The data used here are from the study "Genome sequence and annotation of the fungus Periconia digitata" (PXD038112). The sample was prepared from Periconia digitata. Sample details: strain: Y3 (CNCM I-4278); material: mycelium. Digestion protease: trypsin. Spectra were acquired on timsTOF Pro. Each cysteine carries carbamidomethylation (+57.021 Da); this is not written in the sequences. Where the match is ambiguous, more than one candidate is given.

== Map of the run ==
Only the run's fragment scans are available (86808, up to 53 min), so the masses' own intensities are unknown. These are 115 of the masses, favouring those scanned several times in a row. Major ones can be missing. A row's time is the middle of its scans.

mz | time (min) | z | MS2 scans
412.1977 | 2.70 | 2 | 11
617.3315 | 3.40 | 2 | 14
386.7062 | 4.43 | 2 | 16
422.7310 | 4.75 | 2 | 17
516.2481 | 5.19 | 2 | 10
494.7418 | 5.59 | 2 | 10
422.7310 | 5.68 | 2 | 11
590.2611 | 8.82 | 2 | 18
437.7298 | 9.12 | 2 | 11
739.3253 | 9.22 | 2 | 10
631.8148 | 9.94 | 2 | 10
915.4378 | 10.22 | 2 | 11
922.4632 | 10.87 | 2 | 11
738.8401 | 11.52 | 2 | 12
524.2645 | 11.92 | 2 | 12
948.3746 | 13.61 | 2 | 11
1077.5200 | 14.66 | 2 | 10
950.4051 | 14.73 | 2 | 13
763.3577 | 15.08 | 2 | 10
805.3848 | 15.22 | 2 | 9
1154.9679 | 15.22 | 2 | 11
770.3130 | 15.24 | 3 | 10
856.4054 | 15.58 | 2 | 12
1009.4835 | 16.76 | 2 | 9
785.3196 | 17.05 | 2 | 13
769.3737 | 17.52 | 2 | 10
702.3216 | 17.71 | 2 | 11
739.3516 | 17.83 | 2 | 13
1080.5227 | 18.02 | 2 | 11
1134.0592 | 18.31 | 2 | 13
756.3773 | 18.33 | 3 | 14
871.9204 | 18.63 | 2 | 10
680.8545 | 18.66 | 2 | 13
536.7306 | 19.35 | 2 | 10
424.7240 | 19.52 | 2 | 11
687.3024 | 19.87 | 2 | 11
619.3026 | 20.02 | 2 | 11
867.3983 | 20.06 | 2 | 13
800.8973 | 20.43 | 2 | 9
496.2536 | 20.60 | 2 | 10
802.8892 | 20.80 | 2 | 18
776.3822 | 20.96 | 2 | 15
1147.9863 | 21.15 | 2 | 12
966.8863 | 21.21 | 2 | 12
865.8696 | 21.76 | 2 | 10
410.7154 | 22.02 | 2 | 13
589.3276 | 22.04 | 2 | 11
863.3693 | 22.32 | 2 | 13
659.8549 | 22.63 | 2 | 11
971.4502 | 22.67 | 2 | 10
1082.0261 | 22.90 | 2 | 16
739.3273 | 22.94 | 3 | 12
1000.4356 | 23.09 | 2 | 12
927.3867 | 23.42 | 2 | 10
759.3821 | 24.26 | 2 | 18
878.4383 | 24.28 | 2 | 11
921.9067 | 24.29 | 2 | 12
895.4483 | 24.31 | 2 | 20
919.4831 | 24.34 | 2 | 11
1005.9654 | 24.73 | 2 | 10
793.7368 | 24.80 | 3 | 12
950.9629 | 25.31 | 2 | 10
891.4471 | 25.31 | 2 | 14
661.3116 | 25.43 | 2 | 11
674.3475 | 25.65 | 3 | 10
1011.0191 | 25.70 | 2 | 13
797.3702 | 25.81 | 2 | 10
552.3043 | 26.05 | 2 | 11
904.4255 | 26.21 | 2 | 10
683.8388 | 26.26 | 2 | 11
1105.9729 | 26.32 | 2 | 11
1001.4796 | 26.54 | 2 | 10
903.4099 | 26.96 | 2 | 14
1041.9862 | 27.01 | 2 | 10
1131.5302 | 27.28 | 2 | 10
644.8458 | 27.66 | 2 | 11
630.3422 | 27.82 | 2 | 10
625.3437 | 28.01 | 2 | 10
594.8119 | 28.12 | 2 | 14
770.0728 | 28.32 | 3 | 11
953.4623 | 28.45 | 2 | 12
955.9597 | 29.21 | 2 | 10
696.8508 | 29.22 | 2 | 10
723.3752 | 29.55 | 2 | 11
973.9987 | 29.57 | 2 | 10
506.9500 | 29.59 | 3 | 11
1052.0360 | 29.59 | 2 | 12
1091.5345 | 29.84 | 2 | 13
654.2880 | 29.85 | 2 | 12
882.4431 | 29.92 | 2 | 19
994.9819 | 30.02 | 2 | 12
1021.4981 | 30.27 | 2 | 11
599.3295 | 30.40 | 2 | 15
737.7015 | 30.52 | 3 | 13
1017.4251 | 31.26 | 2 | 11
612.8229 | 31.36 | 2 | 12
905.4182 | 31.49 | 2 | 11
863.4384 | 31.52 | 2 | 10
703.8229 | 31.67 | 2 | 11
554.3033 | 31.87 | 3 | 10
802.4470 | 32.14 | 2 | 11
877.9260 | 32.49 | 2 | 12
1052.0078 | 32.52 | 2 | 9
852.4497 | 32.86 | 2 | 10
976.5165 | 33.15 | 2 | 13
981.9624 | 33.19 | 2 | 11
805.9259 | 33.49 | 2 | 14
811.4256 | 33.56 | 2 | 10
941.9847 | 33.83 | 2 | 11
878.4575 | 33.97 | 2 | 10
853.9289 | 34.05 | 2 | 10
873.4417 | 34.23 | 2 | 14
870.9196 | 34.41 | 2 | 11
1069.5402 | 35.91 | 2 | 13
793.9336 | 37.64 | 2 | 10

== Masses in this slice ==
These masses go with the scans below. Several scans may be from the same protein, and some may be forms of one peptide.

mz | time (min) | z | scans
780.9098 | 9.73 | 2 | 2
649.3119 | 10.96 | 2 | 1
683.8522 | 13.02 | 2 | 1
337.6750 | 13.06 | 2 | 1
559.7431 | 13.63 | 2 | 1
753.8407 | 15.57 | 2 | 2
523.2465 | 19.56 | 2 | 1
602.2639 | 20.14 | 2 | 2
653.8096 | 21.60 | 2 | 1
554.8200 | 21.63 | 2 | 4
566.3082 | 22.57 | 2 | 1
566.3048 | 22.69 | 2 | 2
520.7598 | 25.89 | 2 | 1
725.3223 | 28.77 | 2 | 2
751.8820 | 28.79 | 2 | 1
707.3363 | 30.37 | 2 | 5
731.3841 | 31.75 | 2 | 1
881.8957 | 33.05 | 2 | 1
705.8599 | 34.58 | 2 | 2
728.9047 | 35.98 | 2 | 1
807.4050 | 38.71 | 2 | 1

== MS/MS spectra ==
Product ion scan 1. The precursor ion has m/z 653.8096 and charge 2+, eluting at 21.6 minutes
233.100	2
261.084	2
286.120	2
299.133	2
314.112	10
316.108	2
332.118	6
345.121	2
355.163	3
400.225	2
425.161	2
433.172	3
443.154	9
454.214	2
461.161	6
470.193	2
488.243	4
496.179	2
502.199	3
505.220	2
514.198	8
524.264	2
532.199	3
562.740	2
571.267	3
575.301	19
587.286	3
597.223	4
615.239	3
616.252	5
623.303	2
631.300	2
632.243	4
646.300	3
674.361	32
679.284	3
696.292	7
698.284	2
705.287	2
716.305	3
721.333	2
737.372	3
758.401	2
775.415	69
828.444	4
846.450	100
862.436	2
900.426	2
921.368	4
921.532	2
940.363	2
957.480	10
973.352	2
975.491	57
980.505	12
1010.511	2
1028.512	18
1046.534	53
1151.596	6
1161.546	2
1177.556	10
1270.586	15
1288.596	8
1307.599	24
Top hit: EMAEATVDEAIK
Probability: 99%
Fragment matches: a2 233.100, b2 261.084, b3-H2O 314.112, b3 332.118, a4 433.172, b4-H2O 443.154, b4 461.161, y9²⁺ 488.243, b5-H2O 514.198, b5 532.199, y5 575.301, b6-H2O 615.239, y6 674.361, y7-NH3 758.401, y7 775.415, y8-H2O 828.444, y8 846.450, y9-H2O 957.480, y9 975.491, y10-H2O 1028.512, y10 1046.534, y11 1177.556

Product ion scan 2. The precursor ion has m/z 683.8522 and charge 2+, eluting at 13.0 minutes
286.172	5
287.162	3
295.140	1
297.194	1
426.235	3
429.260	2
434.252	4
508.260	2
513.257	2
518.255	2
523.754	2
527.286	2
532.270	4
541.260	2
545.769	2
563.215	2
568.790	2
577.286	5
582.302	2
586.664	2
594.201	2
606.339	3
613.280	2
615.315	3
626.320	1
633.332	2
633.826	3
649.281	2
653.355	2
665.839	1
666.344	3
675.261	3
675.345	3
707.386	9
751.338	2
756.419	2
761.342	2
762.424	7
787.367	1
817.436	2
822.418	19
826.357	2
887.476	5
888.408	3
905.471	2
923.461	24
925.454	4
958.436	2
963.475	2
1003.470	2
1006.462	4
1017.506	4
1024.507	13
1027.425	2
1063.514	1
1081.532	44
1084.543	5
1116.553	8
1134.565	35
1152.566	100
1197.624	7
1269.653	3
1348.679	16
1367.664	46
Top hit: TIAGTTDTATSVTK
Probability: 99%
Fragment matches: b3 286.172, b5-H2O 426.235, y4 434.252, b6-H2O 527.286, y11-H2O²⁺ 532.270, y11²⁺ 541.260, y6 606.339, y13²⁺ 633.332, precursor-NH3²⁺ 675.345, y7 707.386, y8 822.418, y9 923.461, y10 1024.507, y11-H2O 1063.514, y11 1081.532, y12-H2O 1134.565, y12 1152.566

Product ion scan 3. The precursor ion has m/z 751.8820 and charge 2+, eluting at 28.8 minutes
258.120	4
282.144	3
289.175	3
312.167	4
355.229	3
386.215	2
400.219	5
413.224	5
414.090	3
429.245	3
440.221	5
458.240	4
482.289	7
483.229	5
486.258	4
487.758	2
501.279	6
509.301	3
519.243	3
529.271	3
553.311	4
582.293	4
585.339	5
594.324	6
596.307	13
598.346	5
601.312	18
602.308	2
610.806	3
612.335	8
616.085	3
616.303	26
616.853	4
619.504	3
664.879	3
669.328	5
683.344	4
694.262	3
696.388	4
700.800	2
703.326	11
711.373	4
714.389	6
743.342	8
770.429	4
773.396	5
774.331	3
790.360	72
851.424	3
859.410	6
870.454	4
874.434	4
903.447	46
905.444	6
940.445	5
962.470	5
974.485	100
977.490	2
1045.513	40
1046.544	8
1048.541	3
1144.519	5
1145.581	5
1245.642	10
Top hit: AWTVAALSSPTENR
Probability: 99%
Fragment matches: b2 258.120, internal-VAAL 355.229, b4-H2O 440.221, b4 458.240, y9²⁺ 487.758, a5 501.279, y4 519.243, b5 529.271, b6-H2O 582.293, y5 616.303, y6 703.326, y7 790.360, y8 903.447, y9 974.485, y10 1045.513, y12 1245.642

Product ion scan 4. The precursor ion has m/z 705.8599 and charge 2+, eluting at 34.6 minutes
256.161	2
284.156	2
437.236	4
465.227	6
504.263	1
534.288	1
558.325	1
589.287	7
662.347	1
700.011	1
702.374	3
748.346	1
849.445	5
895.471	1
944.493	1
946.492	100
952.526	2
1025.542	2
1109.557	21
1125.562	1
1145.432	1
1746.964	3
Top hit: STLYPFIDGEIR
Probability: 99%
Fragment matches: b3-H2O 284.156, a4 437.236, b4 465.227, y5 589.287, y11²⁺ 662.347, y6 702.374, y7 849.445, y8 946.492, y9 1109.557

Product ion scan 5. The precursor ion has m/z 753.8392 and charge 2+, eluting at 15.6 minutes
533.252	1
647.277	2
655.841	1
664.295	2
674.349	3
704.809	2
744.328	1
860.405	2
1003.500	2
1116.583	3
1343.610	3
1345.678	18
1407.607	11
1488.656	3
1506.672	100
Top hit: YPSGQNPVMSPDSK
Probability: 90%
Fragment matches: y5 533.252, b6 647.277, y6 664.295, b7 744.328, y8 860.405, y13 1343.610, precursor 1506.672

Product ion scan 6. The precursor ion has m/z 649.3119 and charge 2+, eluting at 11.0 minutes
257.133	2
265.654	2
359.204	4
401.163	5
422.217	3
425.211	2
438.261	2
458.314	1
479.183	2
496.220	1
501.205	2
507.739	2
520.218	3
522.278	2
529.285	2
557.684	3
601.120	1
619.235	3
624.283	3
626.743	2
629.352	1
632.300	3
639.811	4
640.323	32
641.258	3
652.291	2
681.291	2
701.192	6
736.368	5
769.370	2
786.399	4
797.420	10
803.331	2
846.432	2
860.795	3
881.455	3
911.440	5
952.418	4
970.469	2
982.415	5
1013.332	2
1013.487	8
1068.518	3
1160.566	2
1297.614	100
Top hit: HFDTPAATPQGR
Probability: 40%
Fragment matches: b4 501.205, precursor-H2O²⁺ 640.323, y8 797.420, y9-NH3 881.455, y10 1013.487, y11 1160.566

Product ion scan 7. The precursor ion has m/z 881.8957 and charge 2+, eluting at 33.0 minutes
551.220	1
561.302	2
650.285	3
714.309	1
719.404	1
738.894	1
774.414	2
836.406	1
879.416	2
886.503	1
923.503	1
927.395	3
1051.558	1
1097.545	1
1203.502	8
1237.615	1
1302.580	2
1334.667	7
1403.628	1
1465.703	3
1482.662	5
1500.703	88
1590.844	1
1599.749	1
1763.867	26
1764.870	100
Top hit: YVPTVFENYVTDCR
Probability: 99%
Fragment matches: y4 551.220, y5 650.285, b7 836.406, y7 927.395, y9 1203.502, y10 1302.580, y11 1403.628, y12-H2O 1482.662, y12 1500.703, y13 1599.749

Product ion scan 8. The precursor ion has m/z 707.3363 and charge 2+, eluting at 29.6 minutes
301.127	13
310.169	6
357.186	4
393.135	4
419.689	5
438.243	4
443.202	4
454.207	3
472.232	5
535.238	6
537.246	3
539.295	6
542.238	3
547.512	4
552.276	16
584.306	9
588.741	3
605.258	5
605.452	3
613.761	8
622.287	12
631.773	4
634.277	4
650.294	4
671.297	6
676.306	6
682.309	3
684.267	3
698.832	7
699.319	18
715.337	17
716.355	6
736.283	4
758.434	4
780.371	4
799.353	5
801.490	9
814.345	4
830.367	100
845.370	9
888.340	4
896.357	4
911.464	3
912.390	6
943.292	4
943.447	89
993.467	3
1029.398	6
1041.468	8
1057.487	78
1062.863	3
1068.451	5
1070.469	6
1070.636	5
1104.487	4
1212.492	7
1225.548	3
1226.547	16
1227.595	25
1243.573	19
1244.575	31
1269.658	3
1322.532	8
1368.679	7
Top hit: AVWNLDYNQYK
Probability: 99%
Fragment matches: internal-WN 301.127, b3 357.186, b4-NH3 454.207, y7²⁺ 472.232, y4 552.276, y9²⁺ 622.287, b6-NH3 682.309, precursor-NH3²⁺ 698.832, y5 715.337, y6 830.367, b7-NH3 845.370, y7 943.447, y8 1057.487, y9-H2O 1225.548, y9-NH3 1226.547, y9 1243.573

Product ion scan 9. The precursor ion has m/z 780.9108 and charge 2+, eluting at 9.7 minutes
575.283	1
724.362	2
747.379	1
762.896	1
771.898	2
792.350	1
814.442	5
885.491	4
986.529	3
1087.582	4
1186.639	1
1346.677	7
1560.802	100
Top hit: LTCVTTASAQKPQR
Probability: 99%
Fragment matches: b5 575.283, y13²⁺ 724.362, b7 747.379, precursor-H2O²⁺ 771.898, y7 814.442, y8 885.491, y9 986.529, y10 1087.582, y11 1186.639, y12 1346.677, precursor 1560.802

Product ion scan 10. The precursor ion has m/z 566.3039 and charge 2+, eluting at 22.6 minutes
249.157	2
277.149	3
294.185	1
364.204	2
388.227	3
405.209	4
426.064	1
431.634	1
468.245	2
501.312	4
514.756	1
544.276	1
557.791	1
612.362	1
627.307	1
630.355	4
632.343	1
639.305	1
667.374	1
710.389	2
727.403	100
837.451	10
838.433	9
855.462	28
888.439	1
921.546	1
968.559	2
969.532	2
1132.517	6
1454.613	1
Top hit: YLQPEINVR
Probability: 99%
Fragment matches: a2 249.157, b2 277.149, y6²⁺ 364.204, y3 388.227, b3 405.209, internal-LQPE 468.245, y4 501.312, precursor-NH3²⁺ 557.791, y5 630.355, y6-NH3 710.389, y6 727.403, y7-H2O 837.451, y7-NH3 838.433, y7 855.462, y8 968.559

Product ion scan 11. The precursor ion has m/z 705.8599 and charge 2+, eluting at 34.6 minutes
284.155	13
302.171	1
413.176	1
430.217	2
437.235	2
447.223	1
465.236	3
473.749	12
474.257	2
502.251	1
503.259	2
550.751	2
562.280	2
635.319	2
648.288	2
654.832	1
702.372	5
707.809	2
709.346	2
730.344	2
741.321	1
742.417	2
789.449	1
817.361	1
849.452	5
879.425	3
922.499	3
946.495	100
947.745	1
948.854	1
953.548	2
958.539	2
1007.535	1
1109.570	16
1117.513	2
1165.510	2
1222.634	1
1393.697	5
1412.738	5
The same precursor as scan 4 and at about the same time. Recurring here: scan 4's b4, y6, y7, y8 and y9.
Top hit: STLYPFIDGEIR
Probability: 90%
Fragment matches: b3-H2O 284.155, b3 302.171, a4 437.235, b4-H2O 447.223, b4 465.236, y8²⁺ 473.749, y4 474.257, b5 562.280, y6 702.372, b6 709.346, y7 849.452, y8 946.495, y9 1109.570, y10 1222.634

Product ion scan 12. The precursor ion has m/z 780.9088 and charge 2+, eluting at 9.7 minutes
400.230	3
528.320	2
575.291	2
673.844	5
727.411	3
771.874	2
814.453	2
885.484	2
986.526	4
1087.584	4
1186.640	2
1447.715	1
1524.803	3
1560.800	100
The same precursor as scan 9 and at about the same time. Recurring here: scan 9's b5, y7, y8, y9, y10 and y11.
Top hit: LTCVTTASAQKPQR
Probability: 99%
Fragment matches: y3 400.230, y4 528.320, b5 575.291, y12²⁺ 673.844, y6 727.411, y7 814.453, y8 885.484, y9 986.526, y10 1087.584, y11 1186.640, y13 1447.715, precursor 1560.800

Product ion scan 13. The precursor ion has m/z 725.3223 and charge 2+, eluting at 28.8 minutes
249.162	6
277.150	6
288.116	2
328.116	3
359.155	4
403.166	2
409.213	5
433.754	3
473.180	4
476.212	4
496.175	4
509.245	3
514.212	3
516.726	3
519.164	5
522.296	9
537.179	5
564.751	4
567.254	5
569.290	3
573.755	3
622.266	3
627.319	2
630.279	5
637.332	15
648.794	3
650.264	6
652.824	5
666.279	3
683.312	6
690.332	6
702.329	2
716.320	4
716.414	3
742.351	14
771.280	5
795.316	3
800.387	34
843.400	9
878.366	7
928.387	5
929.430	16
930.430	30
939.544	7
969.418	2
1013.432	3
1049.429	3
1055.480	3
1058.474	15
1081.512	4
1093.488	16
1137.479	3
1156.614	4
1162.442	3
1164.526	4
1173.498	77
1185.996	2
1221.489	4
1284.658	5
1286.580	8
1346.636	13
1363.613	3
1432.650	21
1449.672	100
Top hit: YLDEEYDLYAR
Probability: 99%
Fragment matches: a2 249.162, b2 277.150, y3 409.213, y4 522.296, internal-DEEY 537.179, a5 622.266, y5 637.332, b5 650.264, precursor-H2O²⁺ 716.320, b6-H2O 795.316, y6 800.387, y7 929.430, y8 1058.474, y9 1173.498, y10 1286.580

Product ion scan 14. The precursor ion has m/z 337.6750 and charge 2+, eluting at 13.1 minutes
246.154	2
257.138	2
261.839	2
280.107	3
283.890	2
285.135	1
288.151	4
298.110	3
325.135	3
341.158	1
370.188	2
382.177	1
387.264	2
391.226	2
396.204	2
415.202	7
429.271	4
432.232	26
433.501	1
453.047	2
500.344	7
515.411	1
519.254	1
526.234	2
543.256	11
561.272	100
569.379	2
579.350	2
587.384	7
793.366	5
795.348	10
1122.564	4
Top hit: none found

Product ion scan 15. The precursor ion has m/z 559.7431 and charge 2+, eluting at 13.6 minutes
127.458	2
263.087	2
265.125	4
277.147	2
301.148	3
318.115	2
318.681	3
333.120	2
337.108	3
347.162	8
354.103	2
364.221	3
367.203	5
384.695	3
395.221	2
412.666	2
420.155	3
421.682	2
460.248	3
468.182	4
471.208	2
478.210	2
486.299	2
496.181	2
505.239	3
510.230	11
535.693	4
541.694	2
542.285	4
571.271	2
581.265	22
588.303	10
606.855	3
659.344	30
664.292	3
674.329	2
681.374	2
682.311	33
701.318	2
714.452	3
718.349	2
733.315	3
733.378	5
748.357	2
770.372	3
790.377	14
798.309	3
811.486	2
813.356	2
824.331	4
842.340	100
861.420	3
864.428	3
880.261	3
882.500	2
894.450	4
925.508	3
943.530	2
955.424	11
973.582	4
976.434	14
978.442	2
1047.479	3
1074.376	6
Top hit: YLCTAYGDR
Probability: 99%
Fragment matches: internal-CTA 333.120, y3 347.162, y7-H2O²⁺ 412.666, y7²⁺ 421.682, y8²⁺ 478.210, internal-CTAY 496.181, y4 510.230, y5 581.265, y6-H2O 664.292, y6 682.311, y7-H2O 824.331, y7 842.340, y8 955.424

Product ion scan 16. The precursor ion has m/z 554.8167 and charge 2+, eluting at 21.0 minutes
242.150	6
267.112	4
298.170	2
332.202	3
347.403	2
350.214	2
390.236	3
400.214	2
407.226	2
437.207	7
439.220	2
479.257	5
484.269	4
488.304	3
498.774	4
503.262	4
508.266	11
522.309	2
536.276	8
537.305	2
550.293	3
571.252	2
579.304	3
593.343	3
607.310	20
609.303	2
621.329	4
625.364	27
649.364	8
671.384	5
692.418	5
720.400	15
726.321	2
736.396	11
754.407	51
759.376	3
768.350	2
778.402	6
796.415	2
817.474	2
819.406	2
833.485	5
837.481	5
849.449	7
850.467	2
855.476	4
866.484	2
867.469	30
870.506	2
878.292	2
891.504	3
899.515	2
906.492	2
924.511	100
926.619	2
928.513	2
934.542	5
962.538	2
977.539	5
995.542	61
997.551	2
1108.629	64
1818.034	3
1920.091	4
Top hit: LAGIEHVLEK
Probability: 99%
Fragment matches: b3 242.150, internal-IEHV 479.257, b5 484.269, y4 488.304, b6 621.329, y5 625.364, b7 720.400, y6-H2O 736.396, y6 754.407, b8 833.485, y7-NH3 850.467, y8-H2O 906.492, y8 924.511, b9 962.538, y9-H2O 977.539, y9 995.542, precursor 1108.629

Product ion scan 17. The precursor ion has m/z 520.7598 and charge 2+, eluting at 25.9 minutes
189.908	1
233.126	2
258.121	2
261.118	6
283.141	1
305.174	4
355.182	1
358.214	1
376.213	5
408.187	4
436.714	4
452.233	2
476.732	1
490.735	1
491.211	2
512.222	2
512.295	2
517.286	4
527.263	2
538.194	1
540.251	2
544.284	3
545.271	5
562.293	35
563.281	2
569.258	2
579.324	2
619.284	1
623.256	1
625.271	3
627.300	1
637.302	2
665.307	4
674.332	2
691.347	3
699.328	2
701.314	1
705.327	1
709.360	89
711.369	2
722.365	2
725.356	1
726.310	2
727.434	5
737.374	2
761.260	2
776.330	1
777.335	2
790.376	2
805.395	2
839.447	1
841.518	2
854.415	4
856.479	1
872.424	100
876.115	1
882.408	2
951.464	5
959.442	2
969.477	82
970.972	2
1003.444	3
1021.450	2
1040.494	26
Top hit: APYFWAGTK
Probability: 99%
Fragment matches: internal-WA 258.121, y3 305.174, y6²⁺ 355.182, y4 376.213, internal-PYF 408.187, y7²⁺ 436.714, y8-NH3²⁺ 476.732, y5-H2O 544.284, y5-NH3 545.271, y5 562.293, b5 665.307, y6-H2O 691.347, y6 709.360, y7-H2O 854.415, y7 872.424, y8-H2O 951.464, y8 969.477

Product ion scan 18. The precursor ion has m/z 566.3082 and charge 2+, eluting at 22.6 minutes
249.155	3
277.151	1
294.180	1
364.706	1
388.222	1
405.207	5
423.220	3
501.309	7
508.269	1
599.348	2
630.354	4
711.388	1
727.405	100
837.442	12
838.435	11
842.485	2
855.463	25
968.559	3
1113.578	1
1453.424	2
Same precursor as scan 10 and at about the same time. Shared peaks include scan 10's b2, b3, y3, y4, y5, y6, y7 and y8.
Top hit: YLQPEINVR
Probability: 99%
Fragment matches: a2 249.155, b2 277.151, y3 388.222, b3 405.207, y4 501.309, y5 630.354, y6 727.405, y7-H2O 837.442, y7-NH3 838.435, y7 855.463, y8 968.559

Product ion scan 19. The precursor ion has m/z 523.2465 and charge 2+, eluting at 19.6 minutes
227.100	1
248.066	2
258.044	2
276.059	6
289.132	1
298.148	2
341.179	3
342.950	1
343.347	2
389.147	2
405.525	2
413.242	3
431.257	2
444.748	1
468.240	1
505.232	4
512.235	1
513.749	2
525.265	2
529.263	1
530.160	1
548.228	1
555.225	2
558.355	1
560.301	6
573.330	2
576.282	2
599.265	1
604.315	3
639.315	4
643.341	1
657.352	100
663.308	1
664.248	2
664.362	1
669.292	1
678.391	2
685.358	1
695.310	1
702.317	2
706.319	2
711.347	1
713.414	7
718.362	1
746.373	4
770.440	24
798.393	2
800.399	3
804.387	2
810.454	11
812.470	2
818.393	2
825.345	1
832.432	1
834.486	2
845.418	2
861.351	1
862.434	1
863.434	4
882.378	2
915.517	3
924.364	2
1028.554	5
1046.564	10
Top hit: DCIPELNGK
Probability: 99%
Fragment matches: internal-PE 227.100, a2 248.066, b2 276.059, b3 389.147, y4 431.257, y5 560.301, y6 657.352, y7 770.440, b7-NH3 825.345

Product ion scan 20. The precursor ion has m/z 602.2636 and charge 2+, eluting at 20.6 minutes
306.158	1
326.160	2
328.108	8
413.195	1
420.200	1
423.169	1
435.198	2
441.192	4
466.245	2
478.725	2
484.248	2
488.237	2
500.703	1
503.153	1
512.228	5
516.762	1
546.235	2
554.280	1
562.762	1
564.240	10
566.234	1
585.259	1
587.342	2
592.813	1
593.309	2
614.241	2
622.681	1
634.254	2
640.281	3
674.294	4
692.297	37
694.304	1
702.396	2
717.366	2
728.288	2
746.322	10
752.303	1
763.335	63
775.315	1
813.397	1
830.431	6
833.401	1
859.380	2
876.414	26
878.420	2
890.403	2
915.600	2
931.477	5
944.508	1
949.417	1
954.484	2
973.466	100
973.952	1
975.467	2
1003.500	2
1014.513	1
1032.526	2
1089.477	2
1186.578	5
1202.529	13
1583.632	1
Top hit: DDPLAQEEMR
Probability: 99%
Fragment matches: y2 306.158, b3 328.108, a4 413.195, y3 435.198, b4 441.192, y8-NH3²⁺ 478.725, b5 512.228, y4-H2O 546.235, y4 564.240, b6 640.281, y5-H2O 674.294, y5 692.297, b7-NH3 752.303, y6 763.335, y7-NH3 859.380, y7 876.414, y8 973.466

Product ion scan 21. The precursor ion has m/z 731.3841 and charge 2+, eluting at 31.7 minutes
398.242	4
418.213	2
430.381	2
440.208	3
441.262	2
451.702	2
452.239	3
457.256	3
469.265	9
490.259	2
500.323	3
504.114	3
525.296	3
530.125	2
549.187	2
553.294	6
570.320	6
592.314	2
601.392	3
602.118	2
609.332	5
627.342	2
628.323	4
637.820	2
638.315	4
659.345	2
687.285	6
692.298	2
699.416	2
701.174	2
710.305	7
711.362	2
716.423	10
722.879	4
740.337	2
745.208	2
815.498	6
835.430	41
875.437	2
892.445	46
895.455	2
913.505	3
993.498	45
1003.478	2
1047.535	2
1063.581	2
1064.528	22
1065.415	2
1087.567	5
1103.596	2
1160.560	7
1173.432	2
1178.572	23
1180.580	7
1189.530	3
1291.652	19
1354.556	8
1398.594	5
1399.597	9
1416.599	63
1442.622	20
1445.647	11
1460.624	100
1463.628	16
Top hit: GIINATGPFTDSIR
Probability: 99%
Fragment matches: b4 398.242, y7²⁺ 418.213, y4 490.259, b6-NH3 553.294, b6 570.320, b7-H2O 609.332, b7 627.342, y12-NH3²⁺ 637.820, precursor-NH3²⁺ 722.879, y7 835.430, y8 892.445, y9 993.498, y10 1064.528, y11-H2O 1160.560, y11 1178.572, y12 1291.652

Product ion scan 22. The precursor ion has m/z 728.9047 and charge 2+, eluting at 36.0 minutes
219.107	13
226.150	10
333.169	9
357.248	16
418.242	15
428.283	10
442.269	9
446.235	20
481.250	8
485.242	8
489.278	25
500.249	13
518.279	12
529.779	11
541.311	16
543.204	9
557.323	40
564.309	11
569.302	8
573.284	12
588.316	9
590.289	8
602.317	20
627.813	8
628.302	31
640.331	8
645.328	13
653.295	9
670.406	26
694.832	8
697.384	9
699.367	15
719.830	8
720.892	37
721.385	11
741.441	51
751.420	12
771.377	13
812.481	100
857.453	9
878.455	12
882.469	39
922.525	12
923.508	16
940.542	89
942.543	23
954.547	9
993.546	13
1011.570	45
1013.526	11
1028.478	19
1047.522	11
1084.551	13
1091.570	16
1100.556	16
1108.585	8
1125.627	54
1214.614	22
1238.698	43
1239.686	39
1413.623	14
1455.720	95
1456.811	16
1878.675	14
Top hit: AFLNAQAALEALPK
Probability: 99%
Fragment matches: b2 219.107, y3 357.248, a4 418.242, y4 428.283, b4 446.235, b5-NH3 500.249, y5 557.323, b6-NH3 628.302, b6 645.328, y6 670.406, y7 741.441, y8 812.481, b9-H2O 882.469, y9-H2O 922.525, y9-NH3 923.508, y9 940.542, y10 1011.570, b11 1100.556, y11-NH3 1108.585, y11 1125.627, y12 1238.698

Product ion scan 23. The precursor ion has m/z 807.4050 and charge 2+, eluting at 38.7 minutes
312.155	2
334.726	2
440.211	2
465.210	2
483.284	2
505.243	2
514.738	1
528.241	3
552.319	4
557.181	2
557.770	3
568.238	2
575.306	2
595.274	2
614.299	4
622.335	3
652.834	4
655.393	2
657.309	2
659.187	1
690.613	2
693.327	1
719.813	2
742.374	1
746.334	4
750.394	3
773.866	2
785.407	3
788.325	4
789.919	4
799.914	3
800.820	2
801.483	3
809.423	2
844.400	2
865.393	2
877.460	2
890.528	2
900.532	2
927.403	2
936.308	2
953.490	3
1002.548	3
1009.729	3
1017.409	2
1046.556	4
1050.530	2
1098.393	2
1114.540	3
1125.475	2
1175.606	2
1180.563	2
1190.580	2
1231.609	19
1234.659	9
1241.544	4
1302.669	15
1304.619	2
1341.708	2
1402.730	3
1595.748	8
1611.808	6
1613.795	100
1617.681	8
Top hit: DPVAGEDEIEWILK
Probability: 90%
Fragment matches: b3 312.155, b5 440.211, y6 801.483, y10 1231.609, b11 1241.544, y11 1302.669, precursor 1613.795

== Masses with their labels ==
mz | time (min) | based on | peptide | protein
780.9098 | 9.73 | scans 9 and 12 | LTCVTTASAQKPQR | Zn(2)-C6 fungal-type domain-containing protein (A0A9W4XG00)
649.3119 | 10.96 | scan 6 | HFDTPAATPQGR (only a guess) | chitinase (A0A9W4XY39), if the peptide is right
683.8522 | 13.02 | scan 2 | TIAGTTDTATSVTK | Glycerol-3-phosphate dehydrogenase (A0A9W4UMG5)
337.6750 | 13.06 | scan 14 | unknown | -
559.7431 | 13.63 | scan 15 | YLCTAYGDR | Glycerol-3-phosphate dehydrogenase (A0A9W4UMG5)
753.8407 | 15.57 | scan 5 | YPSGQNPVMSPDSK | Glycerol-3-phosphate dehydrogenase (A0A9W4UMG5)
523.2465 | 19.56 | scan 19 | DCIPELNGK | Glycerol-3-phosphate dehydrogenase (A0A9W4UMG5)
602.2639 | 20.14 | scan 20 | DDPLAQEEMR | Rho2 GTPase (A0A9W4USN1)
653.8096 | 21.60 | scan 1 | EMAEATVDEAIK | Glycerol-3-phosphate dehydrogenase (A0A9W4UMG5)
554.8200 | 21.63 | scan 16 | LAGIEHVLEK | Zn(2)-C6 fungal-type domain-containing protein (A0A9W4XG00)
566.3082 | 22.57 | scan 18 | YLQPEINVR | Glycerol-3-phosphate dehydrogenase (A0A9W4UMG5)
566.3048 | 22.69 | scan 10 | YLQPEINVR | Glycerol-3-phosphate dehydrogenase (A0A9W4UMG5)
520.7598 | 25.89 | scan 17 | APYFWAGTK | Glycerol-3-phosphate dehydrogenase (A0A9W4UMG5)
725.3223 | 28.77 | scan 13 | YLDEEYDLYAR | Glycerol-3-phosphate dehydrogenase (A0A9W4UMG5)
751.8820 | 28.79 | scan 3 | AWTVAALSSPTENR | Glycerol-3-phosphate dehydrogenase (A0A9W4UMG5)
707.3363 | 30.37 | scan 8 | AVWNLDYNQYK | Glycerol-3-phosphate dehydrogenase (A0A9W4UMG5)
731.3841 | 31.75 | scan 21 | GIINATGPFTDSIR | Glycerol-3-phosphate dehydrogenase (A0A9W4UMG5)
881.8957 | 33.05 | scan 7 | YVPTVFENYVTDCR | Rho2 GTPase (A0A9W4USN1)
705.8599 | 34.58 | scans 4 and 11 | STLYPFIDGEIR | Glycerol-3-phosphate dehydrogenase (A0A9W4UMG5)
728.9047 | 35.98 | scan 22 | AFLNAQAALEALPK | Glycerol-3-phosphate dehydrogenase (A0A9W4UMG5)
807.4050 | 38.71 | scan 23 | DPVAGEDEIEWILK | Glycerol-3-phosphate dehydrogenase (A0A9W4UMG5)

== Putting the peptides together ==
- Scans 1, 2, 3, 4, 5, 8, 10, 11, 13, 15, 17, 18, 19, 21, 22 and 23: 14 peptides of Glycerol-3-phosphate dehydrogenase (PDIGIT_LOCUS11797, A0A9W4UMG5). These scans cover residues 160-170, 205-213, 302-310, 321-334, 386-413, 418-426, 478-489, 553-575, 584-595, 617-630, 682-692 and 724-737 of its 740 residues.
- Scans 7 and 20: 2 peptides of Rho2 GTPase (PDIGIT_LOCUS13416, A0A9W4USN1). These scans cover residues 40-53 and 129-138 of its 201 residues.
- Scans 9, 12 and 16: 2 peptides of Zn(2)-C6 fungal-type domain-containing protein (PDIGIT_LOCUS200, A0A9W4XG00). These scans cover residues 46-59 and 79-88 of its 835 residues.